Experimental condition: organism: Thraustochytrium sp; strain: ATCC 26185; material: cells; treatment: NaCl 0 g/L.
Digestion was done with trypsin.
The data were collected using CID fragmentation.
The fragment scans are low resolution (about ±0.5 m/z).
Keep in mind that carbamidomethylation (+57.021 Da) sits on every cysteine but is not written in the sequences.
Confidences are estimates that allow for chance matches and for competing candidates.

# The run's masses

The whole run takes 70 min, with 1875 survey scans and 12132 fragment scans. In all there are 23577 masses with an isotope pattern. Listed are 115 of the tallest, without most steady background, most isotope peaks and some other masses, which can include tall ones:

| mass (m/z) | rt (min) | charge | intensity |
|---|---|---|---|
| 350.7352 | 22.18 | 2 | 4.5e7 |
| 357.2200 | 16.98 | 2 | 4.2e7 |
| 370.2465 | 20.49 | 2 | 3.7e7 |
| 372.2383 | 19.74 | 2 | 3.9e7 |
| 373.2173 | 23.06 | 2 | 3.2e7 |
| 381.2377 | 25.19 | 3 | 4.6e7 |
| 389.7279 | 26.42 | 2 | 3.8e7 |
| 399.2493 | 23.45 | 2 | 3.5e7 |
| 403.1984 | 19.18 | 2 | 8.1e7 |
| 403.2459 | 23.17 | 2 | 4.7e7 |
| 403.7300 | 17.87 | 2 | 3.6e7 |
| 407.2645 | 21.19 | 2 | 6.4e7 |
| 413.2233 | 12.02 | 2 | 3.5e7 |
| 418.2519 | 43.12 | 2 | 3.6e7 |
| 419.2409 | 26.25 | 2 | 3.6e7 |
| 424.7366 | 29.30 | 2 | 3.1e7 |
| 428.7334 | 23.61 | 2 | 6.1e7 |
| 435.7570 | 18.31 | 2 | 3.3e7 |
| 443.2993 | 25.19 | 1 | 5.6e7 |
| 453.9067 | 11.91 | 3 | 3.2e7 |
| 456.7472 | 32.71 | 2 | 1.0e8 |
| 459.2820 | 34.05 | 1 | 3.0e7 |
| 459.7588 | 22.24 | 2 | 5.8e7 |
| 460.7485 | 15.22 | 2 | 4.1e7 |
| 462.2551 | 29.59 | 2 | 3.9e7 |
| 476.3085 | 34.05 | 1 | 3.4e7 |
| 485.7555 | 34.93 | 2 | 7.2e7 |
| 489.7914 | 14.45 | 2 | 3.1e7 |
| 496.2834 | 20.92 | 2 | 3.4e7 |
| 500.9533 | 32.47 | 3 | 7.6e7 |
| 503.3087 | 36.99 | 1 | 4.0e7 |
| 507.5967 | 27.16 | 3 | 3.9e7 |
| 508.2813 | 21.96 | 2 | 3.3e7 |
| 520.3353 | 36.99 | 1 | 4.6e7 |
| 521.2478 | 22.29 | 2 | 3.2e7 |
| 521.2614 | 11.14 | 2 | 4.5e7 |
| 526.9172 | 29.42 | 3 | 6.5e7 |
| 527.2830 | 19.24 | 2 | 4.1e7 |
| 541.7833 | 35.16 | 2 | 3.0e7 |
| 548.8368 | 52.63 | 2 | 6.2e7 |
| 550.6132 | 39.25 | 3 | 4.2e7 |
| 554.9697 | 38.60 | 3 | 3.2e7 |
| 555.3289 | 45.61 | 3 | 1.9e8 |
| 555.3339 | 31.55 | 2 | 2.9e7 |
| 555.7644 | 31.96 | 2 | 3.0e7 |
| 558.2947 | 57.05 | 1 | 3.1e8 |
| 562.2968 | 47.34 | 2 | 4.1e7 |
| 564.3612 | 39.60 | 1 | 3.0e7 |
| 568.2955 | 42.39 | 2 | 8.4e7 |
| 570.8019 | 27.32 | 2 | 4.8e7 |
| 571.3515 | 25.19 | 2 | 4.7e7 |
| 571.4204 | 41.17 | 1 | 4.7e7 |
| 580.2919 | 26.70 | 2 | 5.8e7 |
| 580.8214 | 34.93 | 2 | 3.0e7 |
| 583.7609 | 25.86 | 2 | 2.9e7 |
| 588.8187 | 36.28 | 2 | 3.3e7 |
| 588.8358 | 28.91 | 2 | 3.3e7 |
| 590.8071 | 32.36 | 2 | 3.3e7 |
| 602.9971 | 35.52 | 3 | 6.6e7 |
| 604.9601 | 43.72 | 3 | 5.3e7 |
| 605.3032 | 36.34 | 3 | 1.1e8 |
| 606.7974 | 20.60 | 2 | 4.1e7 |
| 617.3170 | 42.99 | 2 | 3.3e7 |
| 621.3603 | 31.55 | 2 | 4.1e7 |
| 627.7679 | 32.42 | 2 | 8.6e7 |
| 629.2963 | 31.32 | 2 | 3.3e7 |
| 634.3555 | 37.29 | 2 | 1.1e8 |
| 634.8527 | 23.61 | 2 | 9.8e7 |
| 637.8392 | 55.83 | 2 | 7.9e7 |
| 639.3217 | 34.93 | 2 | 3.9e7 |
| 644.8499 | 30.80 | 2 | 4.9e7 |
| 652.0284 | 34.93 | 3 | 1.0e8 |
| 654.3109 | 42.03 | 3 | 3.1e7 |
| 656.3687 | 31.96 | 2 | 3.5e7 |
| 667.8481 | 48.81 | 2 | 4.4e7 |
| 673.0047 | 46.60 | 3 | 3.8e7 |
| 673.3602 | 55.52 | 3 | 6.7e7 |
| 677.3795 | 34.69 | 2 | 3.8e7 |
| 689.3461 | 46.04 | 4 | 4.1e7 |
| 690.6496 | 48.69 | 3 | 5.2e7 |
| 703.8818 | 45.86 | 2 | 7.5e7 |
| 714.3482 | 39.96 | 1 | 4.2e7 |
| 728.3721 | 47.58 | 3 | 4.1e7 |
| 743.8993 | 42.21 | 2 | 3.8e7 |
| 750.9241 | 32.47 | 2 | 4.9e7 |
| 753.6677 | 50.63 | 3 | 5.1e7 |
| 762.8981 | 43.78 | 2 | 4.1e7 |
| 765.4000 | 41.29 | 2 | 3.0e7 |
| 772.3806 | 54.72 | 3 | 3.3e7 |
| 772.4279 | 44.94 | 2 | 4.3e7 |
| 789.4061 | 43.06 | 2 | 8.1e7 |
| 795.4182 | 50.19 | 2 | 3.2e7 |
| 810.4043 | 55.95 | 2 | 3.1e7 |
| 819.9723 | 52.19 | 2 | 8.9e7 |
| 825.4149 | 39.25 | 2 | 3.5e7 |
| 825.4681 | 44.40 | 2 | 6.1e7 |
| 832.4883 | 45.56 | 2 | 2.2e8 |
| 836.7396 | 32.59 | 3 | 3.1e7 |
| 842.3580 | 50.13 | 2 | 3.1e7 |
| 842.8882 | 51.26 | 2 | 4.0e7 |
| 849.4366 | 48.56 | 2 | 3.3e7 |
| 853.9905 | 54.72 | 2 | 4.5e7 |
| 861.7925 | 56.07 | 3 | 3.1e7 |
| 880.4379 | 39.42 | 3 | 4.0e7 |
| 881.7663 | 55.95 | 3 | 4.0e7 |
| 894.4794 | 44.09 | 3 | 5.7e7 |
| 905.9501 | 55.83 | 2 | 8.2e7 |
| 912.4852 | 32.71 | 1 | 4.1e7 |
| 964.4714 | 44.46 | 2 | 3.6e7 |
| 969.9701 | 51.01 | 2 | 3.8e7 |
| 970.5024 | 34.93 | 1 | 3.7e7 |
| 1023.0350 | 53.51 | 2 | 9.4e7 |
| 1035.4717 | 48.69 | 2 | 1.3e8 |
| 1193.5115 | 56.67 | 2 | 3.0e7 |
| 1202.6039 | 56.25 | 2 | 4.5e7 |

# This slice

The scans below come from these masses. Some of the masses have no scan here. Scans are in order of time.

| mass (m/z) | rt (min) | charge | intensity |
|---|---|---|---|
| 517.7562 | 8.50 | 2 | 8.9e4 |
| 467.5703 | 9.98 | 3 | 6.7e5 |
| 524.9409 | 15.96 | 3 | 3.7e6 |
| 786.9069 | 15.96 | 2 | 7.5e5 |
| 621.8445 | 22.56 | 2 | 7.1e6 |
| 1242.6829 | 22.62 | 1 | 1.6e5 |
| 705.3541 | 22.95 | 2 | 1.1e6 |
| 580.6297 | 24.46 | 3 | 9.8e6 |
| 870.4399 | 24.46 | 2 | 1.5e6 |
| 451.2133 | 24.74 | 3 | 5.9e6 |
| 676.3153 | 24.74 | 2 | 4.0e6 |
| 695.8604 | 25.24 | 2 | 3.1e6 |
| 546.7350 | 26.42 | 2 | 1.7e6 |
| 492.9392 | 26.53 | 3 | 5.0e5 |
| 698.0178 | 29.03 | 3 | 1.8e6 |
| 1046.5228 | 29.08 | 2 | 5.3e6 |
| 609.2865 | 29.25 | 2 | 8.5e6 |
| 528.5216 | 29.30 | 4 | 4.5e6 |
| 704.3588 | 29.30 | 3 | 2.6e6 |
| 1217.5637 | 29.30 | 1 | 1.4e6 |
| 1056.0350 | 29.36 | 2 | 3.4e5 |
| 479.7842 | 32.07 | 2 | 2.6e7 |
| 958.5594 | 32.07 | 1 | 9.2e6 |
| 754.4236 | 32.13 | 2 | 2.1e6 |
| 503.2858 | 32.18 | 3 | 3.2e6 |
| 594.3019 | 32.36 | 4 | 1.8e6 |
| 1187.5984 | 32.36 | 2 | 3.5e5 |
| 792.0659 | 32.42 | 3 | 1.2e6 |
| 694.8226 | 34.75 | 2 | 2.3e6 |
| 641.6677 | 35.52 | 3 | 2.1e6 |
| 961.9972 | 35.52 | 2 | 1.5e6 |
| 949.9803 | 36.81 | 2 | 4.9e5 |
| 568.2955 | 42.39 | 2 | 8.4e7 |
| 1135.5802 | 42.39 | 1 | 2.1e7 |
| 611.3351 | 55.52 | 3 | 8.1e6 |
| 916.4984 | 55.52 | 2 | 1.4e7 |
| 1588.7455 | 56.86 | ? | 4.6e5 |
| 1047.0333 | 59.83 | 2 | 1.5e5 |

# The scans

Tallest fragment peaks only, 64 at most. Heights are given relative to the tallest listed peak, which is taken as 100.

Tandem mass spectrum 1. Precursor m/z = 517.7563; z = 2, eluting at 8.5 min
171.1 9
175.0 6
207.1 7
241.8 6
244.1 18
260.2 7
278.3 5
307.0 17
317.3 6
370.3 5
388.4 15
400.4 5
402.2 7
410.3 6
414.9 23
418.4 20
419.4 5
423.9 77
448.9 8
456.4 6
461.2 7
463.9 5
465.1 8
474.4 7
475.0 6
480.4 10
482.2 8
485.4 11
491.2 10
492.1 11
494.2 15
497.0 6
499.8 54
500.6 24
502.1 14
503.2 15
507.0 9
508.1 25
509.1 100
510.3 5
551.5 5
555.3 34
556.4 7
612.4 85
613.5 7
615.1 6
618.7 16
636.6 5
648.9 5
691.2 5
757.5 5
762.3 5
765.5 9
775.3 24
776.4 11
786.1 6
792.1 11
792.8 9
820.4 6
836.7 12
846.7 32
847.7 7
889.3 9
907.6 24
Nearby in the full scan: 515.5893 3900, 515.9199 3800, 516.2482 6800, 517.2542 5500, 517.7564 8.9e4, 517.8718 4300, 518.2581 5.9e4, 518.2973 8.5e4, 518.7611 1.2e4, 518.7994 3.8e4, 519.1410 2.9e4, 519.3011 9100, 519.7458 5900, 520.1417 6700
Annotation: 175.0 = y1 +R | 418.4 = y4 +SVG | 555.3 = y5 +H | 278.3 = y5++ | 612.4 = y6 +G | 307.0 = y6++ | 388.4 = y7++ +Y | 846.7 = y8 +A | 423.9 = y8++ | 474.4 = y9++ +T | 260.2 = b3 +STA | 480.4 = b5 +YG | 400.4 = y4-H2O | 757.5 = y7-H2O | 171.1 = b2-H2O | 509.1 = precursor-H2O++ | 419.4 = y4 M+1 | 556.4 = y5 M+1 | 613.5 = y6 M+1 | 847.7 = y8 M+1
Proposed peptide: STAYGHSVGR [0.98]

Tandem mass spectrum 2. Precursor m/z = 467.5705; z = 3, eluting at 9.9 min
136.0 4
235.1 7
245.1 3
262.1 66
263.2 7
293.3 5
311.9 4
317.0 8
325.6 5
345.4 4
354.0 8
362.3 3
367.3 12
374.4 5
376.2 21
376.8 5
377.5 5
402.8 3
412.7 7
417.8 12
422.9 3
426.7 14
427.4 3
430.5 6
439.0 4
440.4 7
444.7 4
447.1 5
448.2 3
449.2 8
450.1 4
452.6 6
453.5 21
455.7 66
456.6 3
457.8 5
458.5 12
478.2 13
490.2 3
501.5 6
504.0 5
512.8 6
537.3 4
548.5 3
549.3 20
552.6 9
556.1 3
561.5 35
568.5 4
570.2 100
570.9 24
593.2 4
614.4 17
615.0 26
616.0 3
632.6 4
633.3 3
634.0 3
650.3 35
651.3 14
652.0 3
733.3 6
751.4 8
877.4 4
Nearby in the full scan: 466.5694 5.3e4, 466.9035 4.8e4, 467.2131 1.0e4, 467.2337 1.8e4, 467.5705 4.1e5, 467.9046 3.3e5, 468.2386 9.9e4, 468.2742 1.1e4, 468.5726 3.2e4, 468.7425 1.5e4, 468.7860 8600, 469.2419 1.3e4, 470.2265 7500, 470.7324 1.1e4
Annotation: 262.1 = y2 +SR | 478.2 = y4 +TD | 549.3 = y5 +A | 650.3 = y6 +T | 537.3 = b4 | 426.7 = b7++ +ITT | 512.8 = b9++ +AT | 417.8 = b7-H2O++ | 453.5 = b8-H2O++ | 367.3 = b6-H2O++ or y7-H2O++ | 376.2 = y7++ or b6++ | 561.5 = b10-H2O++ or y10-NH3++ | 570.2 = b10++ or y10++ | 751.4 = b6 or y7 | 136.0 = imm Y
Proposed peptide: VYHHITTATDSR [0.99]

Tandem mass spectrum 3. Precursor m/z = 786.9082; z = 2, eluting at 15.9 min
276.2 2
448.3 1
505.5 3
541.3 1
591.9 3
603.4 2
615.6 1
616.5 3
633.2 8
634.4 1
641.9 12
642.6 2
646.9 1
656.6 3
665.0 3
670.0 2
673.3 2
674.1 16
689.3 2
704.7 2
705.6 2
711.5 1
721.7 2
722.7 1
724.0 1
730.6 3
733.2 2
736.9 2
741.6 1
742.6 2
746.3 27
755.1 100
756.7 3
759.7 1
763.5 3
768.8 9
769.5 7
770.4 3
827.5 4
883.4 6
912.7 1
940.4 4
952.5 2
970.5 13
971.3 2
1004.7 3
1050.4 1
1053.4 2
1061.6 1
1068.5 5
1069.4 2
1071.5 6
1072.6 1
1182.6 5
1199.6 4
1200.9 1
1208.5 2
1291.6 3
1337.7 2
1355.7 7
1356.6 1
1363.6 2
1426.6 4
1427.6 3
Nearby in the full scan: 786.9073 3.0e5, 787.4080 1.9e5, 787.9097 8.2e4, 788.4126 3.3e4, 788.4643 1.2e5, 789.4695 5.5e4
Annotation: 505.5 = y5 | 633.2 = y6 +Q | 746.3 = y7 +L | 883.4 = y8 +H | 970.5 = y9 +S | 1071.5 = y10 +T | 1199.6 = y11 +Q | 674.1 = y12++ +M(+15.99) | 730.6 = y13++ +L | 827.5 = b7 | 940.4 = b8 +L | 1068.5 = b9 +Q | 1355.7 = b12 +GTE | 1426.6 = b13 +A | 1053.4 = y10-H2O | 1182.6 = y11-NH3 | 673.3 = b6-NH3 | 1208.5 = b11-H2O | 971.3 = y9 M+1 | 1069.4 = b9 M+1 | 1072.6 = y10 M+1 | 1356.6 = b12 M+1 | 1427.6 = b13 M+1
Proposed peptide: ILM(+15.99)QTSHLQGTEAK [0.99]

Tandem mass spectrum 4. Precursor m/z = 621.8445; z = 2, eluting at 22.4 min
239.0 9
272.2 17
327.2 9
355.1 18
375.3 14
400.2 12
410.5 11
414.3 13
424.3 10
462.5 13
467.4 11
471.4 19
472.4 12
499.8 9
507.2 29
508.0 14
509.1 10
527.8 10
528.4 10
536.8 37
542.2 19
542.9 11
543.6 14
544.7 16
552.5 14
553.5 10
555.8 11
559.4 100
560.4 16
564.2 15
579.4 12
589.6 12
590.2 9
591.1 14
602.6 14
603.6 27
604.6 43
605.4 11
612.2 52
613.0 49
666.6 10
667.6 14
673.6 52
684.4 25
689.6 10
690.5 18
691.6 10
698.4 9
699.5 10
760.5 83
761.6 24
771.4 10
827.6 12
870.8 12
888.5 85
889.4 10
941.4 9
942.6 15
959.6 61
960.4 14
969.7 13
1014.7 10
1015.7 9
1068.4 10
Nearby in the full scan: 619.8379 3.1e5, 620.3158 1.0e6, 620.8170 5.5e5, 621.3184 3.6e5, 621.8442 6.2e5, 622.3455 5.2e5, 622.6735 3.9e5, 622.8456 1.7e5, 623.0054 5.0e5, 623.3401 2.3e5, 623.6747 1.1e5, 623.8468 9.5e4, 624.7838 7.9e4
Annotation: 375.3 = y3 +SLR | 462.5 = y4 +S | 559.4 = y5 +P | 673.6 = y6 +N | 760.5 = y7 +S | 888.5 = y8 +Q | 959.6 = y9 +A | 536.8 = y10++ +L | 684.4 = b7 | 327.2 = a4 | 613.0 = precursor-H2O++ | 560.4 = y5 M+1 | 761.6 = y7 M+1 | 889.4 = y8 M+1 | 960.4 = y9 M+1
Proposed peptide: VALAQSNPSSLR [0.99]

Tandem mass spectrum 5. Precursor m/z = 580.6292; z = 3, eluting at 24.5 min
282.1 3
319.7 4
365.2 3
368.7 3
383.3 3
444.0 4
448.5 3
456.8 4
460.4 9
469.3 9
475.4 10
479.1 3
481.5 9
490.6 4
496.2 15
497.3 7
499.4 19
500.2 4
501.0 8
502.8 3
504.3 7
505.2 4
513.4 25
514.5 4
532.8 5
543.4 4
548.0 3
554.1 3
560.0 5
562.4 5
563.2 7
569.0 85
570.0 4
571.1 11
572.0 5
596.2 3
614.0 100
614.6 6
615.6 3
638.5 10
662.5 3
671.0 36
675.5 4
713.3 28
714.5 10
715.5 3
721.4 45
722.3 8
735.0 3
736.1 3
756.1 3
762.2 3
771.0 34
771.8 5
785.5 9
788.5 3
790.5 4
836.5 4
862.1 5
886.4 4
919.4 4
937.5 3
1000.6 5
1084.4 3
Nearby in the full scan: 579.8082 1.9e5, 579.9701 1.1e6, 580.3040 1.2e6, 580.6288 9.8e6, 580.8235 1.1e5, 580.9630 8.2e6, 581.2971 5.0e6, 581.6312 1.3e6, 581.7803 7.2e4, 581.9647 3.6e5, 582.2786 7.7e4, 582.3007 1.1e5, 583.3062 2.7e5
Annotation: 475.4 = y4 | 638.5 = y5 +Y | 785.5 = y6 +F | 886.4 = y7 +T | 444.0 = y7++ | 1000.6 = y8 +N | 501.0 = y8++ | 614.0 = y10++ +PE | 671.0 = y11++ +N | 721.4 = y12++ +T | 481.5 = y12+++ | 771.0 = y13++ +V | 383.3 = b4-NH3 | 496.2 = b5-H2O | 469.3 = b9-H2O++
Proposed peptide: QAVTNPENTFYATKR [0.98]

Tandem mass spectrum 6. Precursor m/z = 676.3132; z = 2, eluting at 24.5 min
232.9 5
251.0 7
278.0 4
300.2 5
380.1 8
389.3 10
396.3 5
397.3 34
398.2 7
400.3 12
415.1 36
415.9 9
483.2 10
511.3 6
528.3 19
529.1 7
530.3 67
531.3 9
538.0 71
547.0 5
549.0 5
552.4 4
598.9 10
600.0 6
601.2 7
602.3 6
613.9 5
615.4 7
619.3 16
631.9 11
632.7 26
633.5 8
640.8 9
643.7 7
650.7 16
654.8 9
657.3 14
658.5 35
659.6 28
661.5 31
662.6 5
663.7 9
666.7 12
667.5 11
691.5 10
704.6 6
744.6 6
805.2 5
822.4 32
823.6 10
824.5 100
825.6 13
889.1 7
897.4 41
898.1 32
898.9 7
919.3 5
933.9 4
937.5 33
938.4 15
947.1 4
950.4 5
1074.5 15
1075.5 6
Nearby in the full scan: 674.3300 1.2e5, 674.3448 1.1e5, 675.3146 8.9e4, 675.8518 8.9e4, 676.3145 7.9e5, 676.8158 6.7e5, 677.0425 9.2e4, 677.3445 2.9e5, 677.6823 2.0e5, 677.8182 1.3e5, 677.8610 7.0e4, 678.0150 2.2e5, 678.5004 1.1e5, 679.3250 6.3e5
Annotation: 530.3 = y5 | 661.5 = y6 +M | 824.5 = y7 +Y | 937.5 = y8 +I | 1074.5 = y9 +H | 538.0 = y9++ | 619.3 = y10++ +Y | 278.0 = b2 +NY | 415.1 = b3 +H | 528.3 = b4 +I | 691.5 = b5 +Y | 822.4 = b6 +M | 397.3 = b3-H2O | 511.3 = b4-NH3 | 415.9 = b3 M+1 | 531.3 = y5 M+1 | 662.6 = y6 M+1 | 825.6 = y7 M+1 | 938.4 = y8 M+1 | 1075.5 = y9 M+1
Proposed peptide: NYHIYMPSNGR [0.98]

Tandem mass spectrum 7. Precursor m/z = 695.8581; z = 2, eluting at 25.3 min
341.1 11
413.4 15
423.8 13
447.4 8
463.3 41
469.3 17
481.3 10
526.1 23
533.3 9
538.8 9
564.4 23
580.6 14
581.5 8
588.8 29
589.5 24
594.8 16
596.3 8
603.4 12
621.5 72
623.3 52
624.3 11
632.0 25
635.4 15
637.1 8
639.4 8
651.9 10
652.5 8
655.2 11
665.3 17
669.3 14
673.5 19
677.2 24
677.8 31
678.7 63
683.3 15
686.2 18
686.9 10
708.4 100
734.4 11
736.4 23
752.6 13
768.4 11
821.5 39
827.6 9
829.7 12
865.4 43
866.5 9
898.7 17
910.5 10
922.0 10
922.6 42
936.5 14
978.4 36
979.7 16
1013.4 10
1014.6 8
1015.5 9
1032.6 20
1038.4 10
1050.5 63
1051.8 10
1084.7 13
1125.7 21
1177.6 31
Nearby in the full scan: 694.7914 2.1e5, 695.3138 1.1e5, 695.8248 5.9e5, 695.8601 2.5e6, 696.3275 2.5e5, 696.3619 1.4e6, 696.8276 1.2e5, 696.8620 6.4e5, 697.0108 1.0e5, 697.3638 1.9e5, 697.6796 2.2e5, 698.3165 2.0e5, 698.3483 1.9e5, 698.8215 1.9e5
Annotation: 463.3 = y4 | 564.4 = y5 +T | 621.5 = y6 +G | 708.4 = y7 +S | 821.5 = y8 +L | 922.6 = y9 +T | 1050.5 = y10 +Q | 526.1 = y10++ | 639.4 = y13++ +AGV | 469.3 = b5 | 827.6 = b9 | 603.4 = y6-H2O | 1032.6 = y10-H2O | 752.6 = b8-H2O | 910.5 = b10-H2O
Proposed peptide: IAGVQTLSGTGACR [0.99]

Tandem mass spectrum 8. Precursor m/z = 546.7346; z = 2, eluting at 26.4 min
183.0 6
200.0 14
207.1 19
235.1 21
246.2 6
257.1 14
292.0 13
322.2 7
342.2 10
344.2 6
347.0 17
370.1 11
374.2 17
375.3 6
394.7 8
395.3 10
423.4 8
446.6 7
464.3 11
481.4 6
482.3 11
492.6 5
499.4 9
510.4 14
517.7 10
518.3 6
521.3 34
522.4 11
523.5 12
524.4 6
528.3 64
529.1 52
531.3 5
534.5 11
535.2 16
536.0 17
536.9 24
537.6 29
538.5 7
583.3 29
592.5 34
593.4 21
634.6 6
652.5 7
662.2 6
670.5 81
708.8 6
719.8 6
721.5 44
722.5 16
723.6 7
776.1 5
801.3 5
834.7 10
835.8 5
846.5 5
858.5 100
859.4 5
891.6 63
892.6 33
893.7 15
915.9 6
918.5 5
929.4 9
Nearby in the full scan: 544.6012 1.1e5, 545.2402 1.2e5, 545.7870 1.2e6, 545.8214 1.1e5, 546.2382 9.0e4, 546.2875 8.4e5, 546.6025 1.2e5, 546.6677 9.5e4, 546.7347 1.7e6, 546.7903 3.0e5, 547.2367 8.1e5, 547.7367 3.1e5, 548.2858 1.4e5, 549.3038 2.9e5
Annotation: 322.2 = y2 +FR | 482.3 = y3 +C | 583.3 = y4 +T | 670.5 = y5 +S | 801.3 = y6 +M | 858.5 = y7 +G | 929.4 = y8 +A | 235.1 = b2 +YA | 292.0 = b3 +G | 423.4 = b4 +M | 510.4 = b5 +S | 918.5 = b8 +TCF | 464.3 = y3-H2O | 207.1 = a2 | 859.4 = y7 M+1
Proposed peptide: YAGMSTCFR [0.99]

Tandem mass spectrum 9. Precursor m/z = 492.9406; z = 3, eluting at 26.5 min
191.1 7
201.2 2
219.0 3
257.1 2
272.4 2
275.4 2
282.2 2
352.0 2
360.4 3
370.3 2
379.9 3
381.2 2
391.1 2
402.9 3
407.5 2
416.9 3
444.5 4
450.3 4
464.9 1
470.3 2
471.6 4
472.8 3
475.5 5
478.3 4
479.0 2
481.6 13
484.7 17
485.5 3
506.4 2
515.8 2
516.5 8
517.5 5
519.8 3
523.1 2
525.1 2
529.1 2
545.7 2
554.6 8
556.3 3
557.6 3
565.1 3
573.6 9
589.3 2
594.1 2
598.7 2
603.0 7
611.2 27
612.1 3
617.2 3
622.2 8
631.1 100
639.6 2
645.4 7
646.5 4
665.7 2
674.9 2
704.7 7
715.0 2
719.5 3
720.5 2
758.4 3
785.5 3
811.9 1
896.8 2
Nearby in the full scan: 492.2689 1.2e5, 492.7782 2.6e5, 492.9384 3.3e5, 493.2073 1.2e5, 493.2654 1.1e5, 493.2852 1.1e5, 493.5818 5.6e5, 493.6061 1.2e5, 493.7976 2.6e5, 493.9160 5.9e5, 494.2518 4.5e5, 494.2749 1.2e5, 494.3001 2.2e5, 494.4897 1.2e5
Annotation: 478.3 = y4 | 719.5 = y6 +IQ | 481.6 = y8++ +QN | 611.2 = y10++ +MQ | 516.5 = b4 | 758.4 = b6 +QN | 370.3 = b3-H2O
Proposed peptide: KKMQQNIQLMSK [0.99]

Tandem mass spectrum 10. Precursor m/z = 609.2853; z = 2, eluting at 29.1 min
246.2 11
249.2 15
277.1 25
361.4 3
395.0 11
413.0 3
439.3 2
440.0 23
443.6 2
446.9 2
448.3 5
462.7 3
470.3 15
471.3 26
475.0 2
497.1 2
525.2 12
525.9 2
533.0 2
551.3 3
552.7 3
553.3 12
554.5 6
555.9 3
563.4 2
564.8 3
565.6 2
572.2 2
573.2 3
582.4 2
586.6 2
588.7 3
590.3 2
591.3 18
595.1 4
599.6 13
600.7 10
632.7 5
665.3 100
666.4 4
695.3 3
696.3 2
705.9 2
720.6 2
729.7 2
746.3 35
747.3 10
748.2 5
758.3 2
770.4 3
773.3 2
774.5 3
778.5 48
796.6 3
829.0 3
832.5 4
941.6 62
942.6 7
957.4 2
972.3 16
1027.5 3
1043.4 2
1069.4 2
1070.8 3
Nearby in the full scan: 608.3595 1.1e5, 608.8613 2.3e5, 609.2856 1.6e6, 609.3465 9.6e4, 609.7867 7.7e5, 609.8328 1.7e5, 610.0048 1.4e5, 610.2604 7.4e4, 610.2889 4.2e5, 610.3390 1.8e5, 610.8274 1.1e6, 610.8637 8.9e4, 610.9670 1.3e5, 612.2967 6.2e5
Annotation: 246.2 = y2 +AR | 361.4 = y3 +D | 448.3 = y4 +S | 665.3 = y6 +GC | 778.5 = y7 +I | 941.6 = y8 +Y | 471.3 = y8++ | 277.1 = b2 +YL | 440.0 = b3 +Y | 553.3 = b4 +I | 770.4 = b6 +GC | 972.3 = b8 +SD | 590.3 = y5-H2O | 591.3 = y5-NH3 | 249.2 = a2 | 525.2 = a4 | 582.4 = a5 | 666.4 = y6 M+1 | 942.6 = y8 M+1
Proposed peptide: YLYIGCSDAR [0.99]

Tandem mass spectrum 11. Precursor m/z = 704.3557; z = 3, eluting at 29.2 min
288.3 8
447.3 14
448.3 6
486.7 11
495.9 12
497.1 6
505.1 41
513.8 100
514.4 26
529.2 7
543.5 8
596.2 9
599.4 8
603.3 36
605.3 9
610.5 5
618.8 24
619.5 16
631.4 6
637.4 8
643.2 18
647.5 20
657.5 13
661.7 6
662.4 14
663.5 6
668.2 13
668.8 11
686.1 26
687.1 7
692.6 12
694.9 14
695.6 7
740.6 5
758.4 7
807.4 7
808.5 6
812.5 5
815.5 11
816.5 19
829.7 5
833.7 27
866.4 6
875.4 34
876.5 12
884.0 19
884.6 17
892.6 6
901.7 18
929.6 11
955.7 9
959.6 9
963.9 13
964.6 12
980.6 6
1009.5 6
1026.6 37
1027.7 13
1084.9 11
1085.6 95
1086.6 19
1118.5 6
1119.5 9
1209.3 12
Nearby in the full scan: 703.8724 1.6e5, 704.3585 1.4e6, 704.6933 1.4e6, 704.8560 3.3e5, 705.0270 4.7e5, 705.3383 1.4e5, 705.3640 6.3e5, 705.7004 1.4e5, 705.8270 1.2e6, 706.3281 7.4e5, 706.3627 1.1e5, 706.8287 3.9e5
Annotation: 447.3 = y3 +HYK | 657.5 = y5 +PL | 758.4 = y6 +T | 815.5 = y7 +G | 929.6 = y8 +N | 1026.6 = y9 +P | 513.8 = y9++ | 618.8 = y11++ +PL | 740.6 = y13++ +KD | 833.7 = y15++ +GE | 884.0 = y16++ +T | 643.2 = y17+++ +C | 875.4 = b8 | 486.7 = b9++ +P | 1085.6 = b10 +L | 543.5 = b10++ | 901.7 = b17++ | 892.6 = b17-H2O++ | 448.3 = y3 M+1 | 876.5 = b8 M+1 | 1027.7 = y9 M+1 | 1086.6 = b10 M+1
Proposed peptide: ALCTGEKDPLPNGTPLHYK [0.99]

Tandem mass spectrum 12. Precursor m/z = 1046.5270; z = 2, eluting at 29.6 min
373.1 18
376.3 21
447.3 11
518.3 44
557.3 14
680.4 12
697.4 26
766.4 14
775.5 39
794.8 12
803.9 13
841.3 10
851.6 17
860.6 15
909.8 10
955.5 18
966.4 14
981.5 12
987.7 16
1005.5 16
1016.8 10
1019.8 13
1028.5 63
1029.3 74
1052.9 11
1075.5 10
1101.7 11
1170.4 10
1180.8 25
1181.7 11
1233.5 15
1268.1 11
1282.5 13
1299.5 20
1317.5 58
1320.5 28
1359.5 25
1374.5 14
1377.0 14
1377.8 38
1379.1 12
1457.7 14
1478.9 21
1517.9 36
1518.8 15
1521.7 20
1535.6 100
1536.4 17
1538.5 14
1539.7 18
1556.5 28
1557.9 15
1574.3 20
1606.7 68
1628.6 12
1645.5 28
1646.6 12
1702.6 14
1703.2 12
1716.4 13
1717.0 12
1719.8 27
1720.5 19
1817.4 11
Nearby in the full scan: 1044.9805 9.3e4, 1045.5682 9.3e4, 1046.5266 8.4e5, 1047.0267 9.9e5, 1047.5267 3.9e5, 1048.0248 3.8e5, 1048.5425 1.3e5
Annotation: 376.3 = y3 +TKK | 447.3 = y4 +A | 518.3 = y5 +A | 775.5 = y8 +GTV | 1005.5 = y10 +TE | 1233.5 = y12 +NN | 1320.5 = y13 +S | 1377.8 = y14 +G | 1478.9 = y15 +T | 1535.6 = y16 +G | 1606.7 = y17 +A | 803.9 = y17++ | 1719.8 = y18 +I | 860.6 = y18++ | 966.4 = y20++ +LV | 373.1 = b3 +CLV | 557.3 = b5 +IA | 1317.5 = b13 | 1374.5 = b14 +G | 697.4 = b7-H2O | 841.3 = b9-H2O | 955.5 = b10-H2O | 1170.4 = b12-H2O | 1299.5 = b13-H2O | 1457.7 = b15-H2O | 1556.5 = b16-H2O | 1628.6 = b17-NH3 | 1536.4 = y16 M+1
Proposed peptide: CLVIAGTGSNNTEGTVAATKK [0.90]

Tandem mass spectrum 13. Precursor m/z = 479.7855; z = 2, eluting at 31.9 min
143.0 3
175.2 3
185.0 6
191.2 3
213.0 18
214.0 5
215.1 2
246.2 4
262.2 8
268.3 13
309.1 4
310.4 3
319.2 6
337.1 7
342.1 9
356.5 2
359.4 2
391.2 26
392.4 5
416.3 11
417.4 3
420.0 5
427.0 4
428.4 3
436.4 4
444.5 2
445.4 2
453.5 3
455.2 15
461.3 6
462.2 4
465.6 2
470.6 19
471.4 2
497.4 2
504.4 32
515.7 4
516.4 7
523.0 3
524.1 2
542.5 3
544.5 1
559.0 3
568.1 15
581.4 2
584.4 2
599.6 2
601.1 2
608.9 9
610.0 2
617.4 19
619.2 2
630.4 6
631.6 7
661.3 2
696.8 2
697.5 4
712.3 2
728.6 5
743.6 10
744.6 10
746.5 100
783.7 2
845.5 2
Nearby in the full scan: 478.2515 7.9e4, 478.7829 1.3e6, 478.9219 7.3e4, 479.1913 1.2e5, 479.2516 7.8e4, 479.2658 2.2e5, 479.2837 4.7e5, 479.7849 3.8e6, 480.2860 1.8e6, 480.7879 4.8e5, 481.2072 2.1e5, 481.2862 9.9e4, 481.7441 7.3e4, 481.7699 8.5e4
Annotation: 175.2 = y1 +R | 262.2 = y2 +S | 391.2 = y3 +E | 504.4 = y4 +L | 617.4 = y5 +L | 746.5 = y6 +E | 213.0 = b2 +LV | 342.1 = b3 +E | 455.2 = b4 +L | 568.1 = b5 +L | 697.5 = b6 +E | 728.6 = y6-H2O | 185.0 = a2 | 470.6 = precursor-H2O++ | 392.4 = y3 M+1
Proposed peptide: LVELLESR [0.99]

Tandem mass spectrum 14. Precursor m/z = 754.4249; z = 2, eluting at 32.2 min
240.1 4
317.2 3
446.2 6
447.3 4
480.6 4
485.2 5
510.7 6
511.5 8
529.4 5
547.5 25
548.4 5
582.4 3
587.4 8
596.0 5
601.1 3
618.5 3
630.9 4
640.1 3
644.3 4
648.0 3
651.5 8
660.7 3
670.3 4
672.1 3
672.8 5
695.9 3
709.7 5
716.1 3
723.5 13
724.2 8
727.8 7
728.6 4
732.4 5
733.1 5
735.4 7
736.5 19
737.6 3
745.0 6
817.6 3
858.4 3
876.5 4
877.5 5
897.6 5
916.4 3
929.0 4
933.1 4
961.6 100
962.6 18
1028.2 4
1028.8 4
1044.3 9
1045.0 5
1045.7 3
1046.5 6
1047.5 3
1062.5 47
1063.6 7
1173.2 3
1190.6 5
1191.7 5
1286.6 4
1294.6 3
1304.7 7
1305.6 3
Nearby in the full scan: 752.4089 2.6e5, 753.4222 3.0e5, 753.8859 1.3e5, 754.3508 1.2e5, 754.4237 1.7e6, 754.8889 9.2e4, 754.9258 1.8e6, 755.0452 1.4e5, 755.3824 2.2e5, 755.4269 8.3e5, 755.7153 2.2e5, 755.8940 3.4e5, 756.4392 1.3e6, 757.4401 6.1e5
Annotation: 317.2 = y3 +LGK | 961.6 = y9 | 1062.5 = y10 +T | 1190.6 = y11 +K | 446.2 = b4 | 547.5 = b5 +T | 644.3 = b6 +P | 858.4 = b8 +LT | 1191.7 = b11 +GLY | 1304.7 = b12 +L | 529.4 = b5-H2O | 897.6 = b9-H2O | 1286.6 = b12-H2O | 548.4 = b5 M+1 | 962.6 = y9 M+1 | 1063.6 = y10 M+1 | 1305.6 = b12 M+1
Proposed peptide: TSEKTPLTGLYLGK [0.99]

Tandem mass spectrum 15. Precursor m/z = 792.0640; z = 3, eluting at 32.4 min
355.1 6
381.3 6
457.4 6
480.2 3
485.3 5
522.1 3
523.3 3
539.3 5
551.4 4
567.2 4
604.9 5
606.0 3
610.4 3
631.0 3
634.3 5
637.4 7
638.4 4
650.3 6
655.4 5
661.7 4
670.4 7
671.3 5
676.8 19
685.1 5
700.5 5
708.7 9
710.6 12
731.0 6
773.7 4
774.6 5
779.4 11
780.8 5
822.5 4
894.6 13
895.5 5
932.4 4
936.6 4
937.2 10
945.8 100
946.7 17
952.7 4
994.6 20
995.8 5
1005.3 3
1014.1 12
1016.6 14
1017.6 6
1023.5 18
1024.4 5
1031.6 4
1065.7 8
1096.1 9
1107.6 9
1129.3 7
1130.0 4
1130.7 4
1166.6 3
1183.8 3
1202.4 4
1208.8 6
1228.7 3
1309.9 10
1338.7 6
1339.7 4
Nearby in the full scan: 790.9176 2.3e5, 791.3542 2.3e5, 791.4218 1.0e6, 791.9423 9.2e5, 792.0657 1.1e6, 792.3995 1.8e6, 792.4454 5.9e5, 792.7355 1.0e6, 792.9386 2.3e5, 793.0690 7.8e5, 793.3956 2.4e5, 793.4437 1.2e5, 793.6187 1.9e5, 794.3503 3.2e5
Annotation: 523.3 = y4 | 637.4 = y5 +N | 708.7 = y6 +A | 779.4 = y7 +A | 894.6 = y8 +D | 1023.5 = y9 +E | 1208.8 = y11 +GK | 1309.9 = y12 +T | 945.8 = y17++ | 1014.1 = y18++ +H | 485.3 = b4 | 952.7 = b8 | 1065.7 = b9 +I | 1166.6 = b10 +T | 710.6 = b19+++ | 822.5 = b7-NH3 | 676.8 = b12++ or y18+++ | 895.5 = y8 M+1 | 1024.4 = y9 M+1
Proposed peptide: ALYHPEQIITGKEDAANNYAR [0.99]

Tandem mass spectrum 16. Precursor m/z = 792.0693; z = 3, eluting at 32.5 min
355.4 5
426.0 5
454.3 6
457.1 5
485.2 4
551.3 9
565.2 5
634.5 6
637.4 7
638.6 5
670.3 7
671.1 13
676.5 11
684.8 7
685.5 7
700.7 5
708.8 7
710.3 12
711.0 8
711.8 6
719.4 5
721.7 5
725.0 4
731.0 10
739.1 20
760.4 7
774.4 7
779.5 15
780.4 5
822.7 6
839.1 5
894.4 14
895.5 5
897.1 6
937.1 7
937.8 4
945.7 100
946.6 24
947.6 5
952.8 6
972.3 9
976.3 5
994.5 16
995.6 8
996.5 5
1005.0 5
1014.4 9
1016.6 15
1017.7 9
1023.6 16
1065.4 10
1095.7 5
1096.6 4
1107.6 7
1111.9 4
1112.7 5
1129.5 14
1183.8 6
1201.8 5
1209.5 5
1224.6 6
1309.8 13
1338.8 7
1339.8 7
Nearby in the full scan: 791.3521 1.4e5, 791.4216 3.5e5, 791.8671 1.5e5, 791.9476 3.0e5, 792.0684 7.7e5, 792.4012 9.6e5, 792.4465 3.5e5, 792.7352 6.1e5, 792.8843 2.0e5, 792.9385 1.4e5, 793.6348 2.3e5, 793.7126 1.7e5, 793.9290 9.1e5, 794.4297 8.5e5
Same precursor as scan 15 and at about the same time. The peaks in common include scan 15's y5, y7, y8, y9, y12, y17++ and y18++.
Annotation: 637.4 = y5 | 779.5 = y7 +AA | 894.4 = y8 +D | 1023.6 = y9 +E | 1309.8 = y12 +TGK | 897.1 = y16++ | 945.7 = y17++ +P | 1014.4 = y18++ +H | 1095.7 = y19++ +Y | 731.0 = y19+++ | 676.5 = b12++ or y18+++ | 1065.4 = b19++ or b9 | 780.4 = y7 M+1 | 895.5 = y8 M+1
Proposed peptide: ALYHPEQIITGKEDAANNYAR [0.99]

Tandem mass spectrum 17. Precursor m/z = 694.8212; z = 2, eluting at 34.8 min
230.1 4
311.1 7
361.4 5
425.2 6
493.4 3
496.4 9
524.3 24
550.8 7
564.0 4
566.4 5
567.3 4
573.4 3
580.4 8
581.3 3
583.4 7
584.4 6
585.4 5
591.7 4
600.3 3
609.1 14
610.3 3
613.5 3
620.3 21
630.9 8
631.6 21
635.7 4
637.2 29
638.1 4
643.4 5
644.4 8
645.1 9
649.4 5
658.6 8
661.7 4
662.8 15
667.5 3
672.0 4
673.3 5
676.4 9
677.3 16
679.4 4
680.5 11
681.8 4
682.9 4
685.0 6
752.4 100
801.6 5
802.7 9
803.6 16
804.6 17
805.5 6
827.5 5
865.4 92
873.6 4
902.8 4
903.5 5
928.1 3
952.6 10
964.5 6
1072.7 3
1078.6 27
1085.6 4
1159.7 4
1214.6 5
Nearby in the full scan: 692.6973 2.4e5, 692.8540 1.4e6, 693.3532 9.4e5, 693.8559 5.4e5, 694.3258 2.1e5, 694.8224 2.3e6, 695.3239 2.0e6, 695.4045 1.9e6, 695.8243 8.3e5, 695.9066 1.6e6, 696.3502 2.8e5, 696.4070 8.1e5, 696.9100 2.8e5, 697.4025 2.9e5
Annotation: 752.4 = y6 | 865.4 = y7 +L | 964.5 = y8 +V | 1078.6 = y9 +N | 311.1 = b2 +YM(+15.99) | 425.2 = b3 +N | 524.3 = b4 +V | 1085.6 = b9 | 1214.6 = b10 +E | 580.4 = y4-H2O | 620.3 = b5-NH3 | 676.4 = b6-H2O | 496.4 = a4 | 677.3 = b6-NH3 or y5-H2O
Proposed peptide: YM(+15.99)NVLGPM(+15.99)FER [0.95]

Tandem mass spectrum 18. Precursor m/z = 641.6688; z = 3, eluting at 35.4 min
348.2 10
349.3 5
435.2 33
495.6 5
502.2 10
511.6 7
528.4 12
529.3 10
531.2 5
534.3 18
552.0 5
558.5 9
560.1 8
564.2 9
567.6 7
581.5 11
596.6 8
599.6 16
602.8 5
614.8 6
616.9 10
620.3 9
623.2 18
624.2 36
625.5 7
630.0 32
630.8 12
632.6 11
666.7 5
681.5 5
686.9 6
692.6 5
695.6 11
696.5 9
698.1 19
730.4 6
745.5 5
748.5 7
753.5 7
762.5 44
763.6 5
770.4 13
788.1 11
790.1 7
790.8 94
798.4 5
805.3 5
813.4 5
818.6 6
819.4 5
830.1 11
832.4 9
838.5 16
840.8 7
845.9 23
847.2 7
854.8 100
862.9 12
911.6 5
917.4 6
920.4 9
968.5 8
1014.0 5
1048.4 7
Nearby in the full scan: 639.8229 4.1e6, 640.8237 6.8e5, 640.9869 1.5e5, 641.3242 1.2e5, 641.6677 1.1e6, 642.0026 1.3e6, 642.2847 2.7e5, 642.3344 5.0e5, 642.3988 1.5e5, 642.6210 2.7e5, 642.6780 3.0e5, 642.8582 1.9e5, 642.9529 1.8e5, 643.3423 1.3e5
Annotation: 348.2 = y4 | 435.2 = y5 +S | 534.3 = y6 +V | 762.5 = y8 +DL | 502.2 = y10++ +KI | 560.1 = y11++ +D | 698.1 = y13++ +YL | 790.8 = y15++ +GQ | 854.8 = y16++ +Q | 911.6 = y17++ +N | 920.4 = b8 | 581.5 = b10++ +KI | 695.6 = b12++ +DL | 630.0 = b11-H2O++ | 763.6 = y8 M+1
Proposed peptide: TNQGQYLDKIDLVSGSGK [0.99]

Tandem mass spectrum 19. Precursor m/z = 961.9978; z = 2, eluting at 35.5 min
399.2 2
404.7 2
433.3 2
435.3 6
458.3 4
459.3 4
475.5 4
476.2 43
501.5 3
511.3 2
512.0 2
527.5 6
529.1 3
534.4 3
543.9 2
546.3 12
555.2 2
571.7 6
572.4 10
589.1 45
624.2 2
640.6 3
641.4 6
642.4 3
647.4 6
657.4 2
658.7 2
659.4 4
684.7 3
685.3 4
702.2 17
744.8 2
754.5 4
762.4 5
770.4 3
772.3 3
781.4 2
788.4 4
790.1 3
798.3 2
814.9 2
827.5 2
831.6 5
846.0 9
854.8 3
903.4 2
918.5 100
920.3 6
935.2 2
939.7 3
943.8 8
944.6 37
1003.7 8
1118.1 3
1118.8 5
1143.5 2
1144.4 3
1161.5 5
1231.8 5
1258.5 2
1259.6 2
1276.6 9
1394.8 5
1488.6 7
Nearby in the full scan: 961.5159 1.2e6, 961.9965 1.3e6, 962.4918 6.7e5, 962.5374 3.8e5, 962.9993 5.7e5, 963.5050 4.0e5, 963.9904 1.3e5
Same neutral mass as scan 18, at another charge and at about the same time. Recurring here: that scan's b8, y5, y6 and y8.
Annotation: 435.3 = y5 | 534.4 = y6 +V | 647.4 = y7 +L | 762.4 = y8 +D | 1003.7 = y10 +KI | 1118.8 = y11 +D | 1231.8 = y12 +L | 1394.8 = y13 +Y | 529.1 = b5 | 920.3 = b8 +YLD | 1161.5 = b10 +KI | 1276.6 = b11 +D | 1488.6 = b13 +LV | 511.3 = b5-H2O | 788.4 = b7-NH3 | 903.4 = b8-NH3 | 1143.5 = b10-H2O | 1144.4 = b10-NH3 | 572.4 = b10-H2O++ | 1258.5 = b11-H2O | 1259.6 = b11-NH3
Proposed peptide: TNQGQYLDKIDLVSGSGK [0.99]

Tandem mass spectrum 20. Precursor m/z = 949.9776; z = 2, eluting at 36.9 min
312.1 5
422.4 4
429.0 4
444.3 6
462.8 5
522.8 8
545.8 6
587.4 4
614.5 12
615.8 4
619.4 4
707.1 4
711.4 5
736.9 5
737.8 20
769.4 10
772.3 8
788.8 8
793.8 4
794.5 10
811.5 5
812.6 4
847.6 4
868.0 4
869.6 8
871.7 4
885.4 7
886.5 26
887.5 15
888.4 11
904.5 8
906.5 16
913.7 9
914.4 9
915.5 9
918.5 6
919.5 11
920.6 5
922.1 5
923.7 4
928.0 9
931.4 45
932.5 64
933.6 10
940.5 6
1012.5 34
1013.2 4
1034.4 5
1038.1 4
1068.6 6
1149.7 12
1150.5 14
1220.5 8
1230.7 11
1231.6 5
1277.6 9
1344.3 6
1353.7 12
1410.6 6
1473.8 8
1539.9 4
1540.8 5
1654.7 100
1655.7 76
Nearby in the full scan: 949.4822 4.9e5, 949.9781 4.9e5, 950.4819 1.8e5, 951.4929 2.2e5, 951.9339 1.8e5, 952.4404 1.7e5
Annotation: 915.5 = y9 | 1012.5 = y10 +P | 1149.7 = y11 +H | 1220.5 = y12 +A | 1277.6 = y13 +G | 1473.8 = y15 +PV | 737.8 = y15++ | 794.5 = y16++ +N | 886.5 = b8 | 1353.7 = b13 | 1410.6 = b14 +G | 1539.9 = b15 +E | 1654.7 = b16 +D | 811.5 = y8-NH3 | 940.5 = precursor-H2O++ | 887.5 = b8 M+1 | 1540.8 = b15 M+1 | 1655.7 = b16 M+1
Proposed peptide: YFNPVGAHPSGLIGEDPK selected as M+1 [0.99]

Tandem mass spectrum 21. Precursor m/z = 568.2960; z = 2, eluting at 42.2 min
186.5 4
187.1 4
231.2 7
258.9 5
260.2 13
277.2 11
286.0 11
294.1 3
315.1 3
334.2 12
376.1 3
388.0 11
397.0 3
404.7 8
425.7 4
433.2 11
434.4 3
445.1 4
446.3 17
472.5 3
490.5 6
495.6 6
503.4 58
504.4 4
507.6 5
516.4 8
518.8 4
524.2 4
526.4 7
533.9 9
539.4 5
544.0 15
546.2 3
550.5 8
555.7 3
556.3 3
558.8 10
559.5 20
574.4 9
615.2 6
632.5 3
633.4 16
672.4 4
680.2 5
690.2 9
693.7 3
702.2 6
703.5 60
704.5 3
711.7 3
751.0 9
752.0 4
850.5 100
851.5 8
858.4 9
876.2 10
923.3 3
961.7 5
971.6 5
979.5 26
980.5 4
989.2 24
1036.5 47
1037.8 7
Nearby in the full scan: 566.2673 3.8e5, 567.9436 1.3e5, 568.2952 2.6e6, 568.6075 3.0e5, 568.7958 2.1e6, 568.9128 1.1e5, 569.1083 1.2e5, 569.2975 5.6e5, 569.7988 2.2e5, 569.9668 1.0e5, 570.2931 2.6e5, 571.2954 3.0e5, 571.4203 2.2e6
Annotation: 260.2 = y2 +LK | 446.3 = y3 +W | 503.4 = y4 +G | 574.4 = y5 +A | 703.5 = y6 +E | 850.5 = y7 +F | 979.5 = y8 +E | 1036.5 = y9 +G | 286.0 = b3 +VGE | 433.2 = b4 +F | 633.4 = b6 +EA | 690.2 = b7 +G | 876.2 = b8 +W | 556.3 = y5-H2O | 615.2 = b6-H2O | 672.4 = b7-H2O | 858.4 = b8-H2O | 971.6 = b9-H2O | 559.5 = precursor-H2O++ | 504.4 = y4 M+1 | 704.5 = y6 M+1 | 851.5 = y7 M+1 | 980.5 = y8 M+1
Proposed peptide: VGEFEAGWLK [0.99]

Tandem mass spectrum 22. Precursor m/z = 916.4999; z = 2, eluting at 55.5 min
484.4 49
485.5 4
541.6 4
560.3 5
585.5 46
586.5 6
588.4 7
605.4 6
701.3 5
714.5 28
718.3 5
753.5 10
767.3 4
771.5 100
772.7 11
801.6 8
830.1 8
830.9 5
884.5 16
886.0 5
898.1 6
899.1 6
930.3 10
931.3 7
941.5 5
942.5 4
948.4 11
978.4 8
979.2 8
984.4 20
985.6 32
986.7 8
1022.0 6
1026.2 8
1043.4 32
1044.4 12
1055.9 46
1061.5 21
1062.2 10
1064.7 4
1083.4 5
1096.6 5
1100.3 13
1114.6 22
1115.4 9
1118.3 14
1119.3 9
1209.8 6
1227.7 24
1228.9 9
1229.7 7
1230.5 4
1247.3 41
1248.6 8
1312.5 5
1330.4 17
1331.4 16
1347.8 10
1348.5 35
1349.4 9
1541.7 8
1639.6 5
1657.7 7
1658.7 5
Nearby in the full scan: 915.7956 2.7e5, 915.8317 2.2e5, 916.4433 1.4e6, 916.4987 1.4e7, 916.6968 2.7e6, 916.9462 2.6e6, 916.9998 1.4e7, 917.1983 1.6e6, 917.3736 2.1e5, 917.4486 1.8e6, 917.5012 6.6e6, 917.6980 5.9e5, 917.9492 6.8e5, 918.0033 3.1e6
Annotation: 484.4 = y4 | 585.5 = y5 +T | 714.5 = y6 +E | 771.5 = y7 +G | 884.5 = y8 +I | 985.6 = y9 +T | 1114.6 = y10 +Q(+0.98) | 1227.7 = y11 +L | 605.4 = b5 | 718.3 = b6 +L | 948.4 = b8 +Q(+0.98)T | 1061.5 = b9 +I | 1118.3 = b10 +G | 1348.5 = b12 +ET | 1657.7 = b15 +PIV | 753.5 = y7-H2O | 1096.6 = y10-H2O | 1209.8 = y11-H2O | 588.4 = b5-NH3 | 701.3 = b6-NH3 | 930.3 = b8-H2O | 1043.4 = b9-H2O | 1229.7 = b11-H2O | 1541.7 = b14-NH3 | 485.5 = y4 M+1 | 586.5 = y5 M+1 | 986.7 = y9 M+1 | 1044.4 = b9-H2O M+1 | 1115.4 = y10 M+1 | 1119.3 = b10 M+1 | 1349.4 = b12 M+1 | 1658.7 = b15 M+1
Proposed peptide: LYDNVLQ(+0.98)TIGETPIVR [0.99]

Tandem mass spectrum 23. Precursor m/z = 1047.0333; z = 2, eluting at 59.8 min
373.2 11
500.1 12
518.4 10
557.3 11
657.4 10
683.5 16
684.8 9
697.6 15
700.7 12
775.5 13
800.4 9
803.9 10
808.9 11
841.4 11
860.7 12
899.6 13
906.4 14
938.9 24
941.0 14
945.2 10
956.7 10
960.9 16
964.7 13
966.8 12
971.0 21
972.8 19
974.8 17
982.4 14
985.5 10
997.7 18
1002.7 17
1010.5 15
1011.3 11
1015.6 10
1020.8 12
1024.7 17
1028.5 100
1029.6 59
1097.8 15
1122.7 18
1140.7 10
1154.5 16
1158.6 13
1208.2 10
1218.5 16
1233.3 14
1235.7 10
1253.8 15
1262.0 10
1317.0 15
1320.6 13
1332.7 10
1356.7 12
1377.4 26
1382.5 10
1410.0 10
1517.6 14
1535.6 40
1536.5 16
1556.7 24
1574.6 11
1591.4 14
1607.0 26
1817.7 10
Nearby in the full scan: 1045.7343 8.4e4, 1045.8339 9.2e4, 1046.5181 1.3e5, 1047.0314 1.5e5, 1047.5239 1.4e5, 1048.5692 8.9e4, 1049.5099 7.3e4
Annotation: 518.4 = y5 | 775.5 = y8 +GTV | 1233.3 = y12 | 1320.6 = y13 +S | 1377.4 = y14 +G | 1535.6 = y16 +GT | 803.9 = y17++ +A | 373.2 = b3 +CLV | 557.3 = b5 +IA | 1574.6 = b16 | 1817.7 = b19 +AAT | 500.1 = y5-H2O | 1517.6 = y16-H2O | 841.4 = b9-H2O | 1556.7 = b16-H2O | 1536.5 = y16 M+1
Proposed peptide: CLVIAGTGSNNTEGTVAATKK selected as M+1 [0.99]

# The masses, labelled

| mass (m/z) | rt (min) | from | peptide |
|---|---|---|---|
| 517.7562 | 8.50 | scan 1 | STAYGHSVGR |
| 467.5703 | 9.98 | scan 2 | VYHHITTATDSR |
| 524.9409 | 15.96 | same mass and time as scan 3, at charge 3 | ILM(+15.99)QTSHLQGTEAK |
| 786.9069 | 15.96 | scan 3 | ILM(+15.99)QTSHLQGTEAK |
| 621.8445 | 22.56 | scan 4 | VALAQSNPSSLR |
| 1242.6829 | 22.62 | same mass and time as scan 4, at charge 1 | VALAQSNPSSLR |
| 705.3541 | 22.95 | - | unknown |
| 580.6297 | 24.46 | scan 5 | QAVTNPENTFYATKR |
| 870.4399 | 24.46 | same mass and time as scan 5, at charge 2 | QAVTNPENTFYATKR |
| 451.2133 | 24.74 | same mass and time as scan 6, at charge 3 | NYHIYMPSNGR |
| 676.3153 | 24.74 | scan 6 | NYHIYMPSNGR |
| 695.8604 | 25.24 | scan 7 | IAGVQTLSGTGACR |
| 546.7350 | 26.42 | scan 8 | YAGMSTCFR |
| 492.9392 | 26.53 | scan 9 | KKMQQNIQLMSK |
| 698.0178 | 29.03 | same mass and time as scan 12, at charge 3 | CLVIAGTGSNNTEGTVAATKK |
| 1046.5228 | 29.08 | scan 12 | CLVIAGTGSNNTEGTVAATKK |
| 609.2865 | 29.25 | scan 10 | YLYIGCSDAR |
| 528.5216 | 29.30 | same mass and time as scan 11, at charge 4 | ALCTGEKDPLPNGTPLHYK |
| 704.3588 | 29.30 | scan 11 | ALCTGEKDPLPNGTPLHYK |
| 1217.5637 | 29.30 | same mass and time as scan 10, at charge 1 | YLYIGCSDAR |
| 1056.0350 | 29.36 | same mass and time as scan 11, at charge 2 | ALCTGEKDPLPNGTPLHYK |
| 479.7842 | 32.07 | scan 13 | LVELLESR |
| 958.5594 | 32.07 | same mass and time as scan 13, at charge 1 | LVELLESR |
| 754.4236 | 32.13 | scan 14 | TSEKTPLTGLYLGK |
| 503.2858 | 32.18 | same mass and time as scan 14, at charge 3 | TSEKTPLTGLYLGK |
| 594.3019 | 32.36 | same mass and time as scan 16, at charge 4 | ALYHPEQIITGKEDAANNYAR |
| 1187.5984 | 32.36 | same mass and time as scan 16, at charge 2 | ALYHPEQIITGKEDAANNYAR |
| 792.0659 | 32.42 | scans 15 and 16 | ALYHPEQIITGKEDAANNYAR |
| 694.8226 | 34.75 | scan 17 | YM(+15.99)NVLGPM(+15.99)FER |
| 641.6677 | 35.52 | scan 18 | TNQGQYLDKIDLVSGSGK |
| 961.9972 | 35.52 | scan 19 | TNQGQYLDKIDLVSGSGK |
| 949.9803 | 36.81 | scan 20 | YFNPVGAHPSGLIGEDPK selected as M+1 |
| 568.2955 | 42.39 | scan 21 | VGEFEAGWLK |
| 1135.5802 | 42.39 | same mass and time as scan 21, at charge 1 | VGEFEAGWLK |
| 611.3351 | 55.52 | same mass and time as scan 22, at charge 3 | LYDNVLQ(+0.98)TIGETPIVR |
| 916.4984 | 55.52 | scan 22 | LYDNVLQ(+0.98)TIGETPIVR |
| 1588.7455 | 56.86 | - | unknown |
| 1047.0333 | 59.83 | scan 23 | CLVIAGTGSNNTEGTVAATKK selected as M+1 |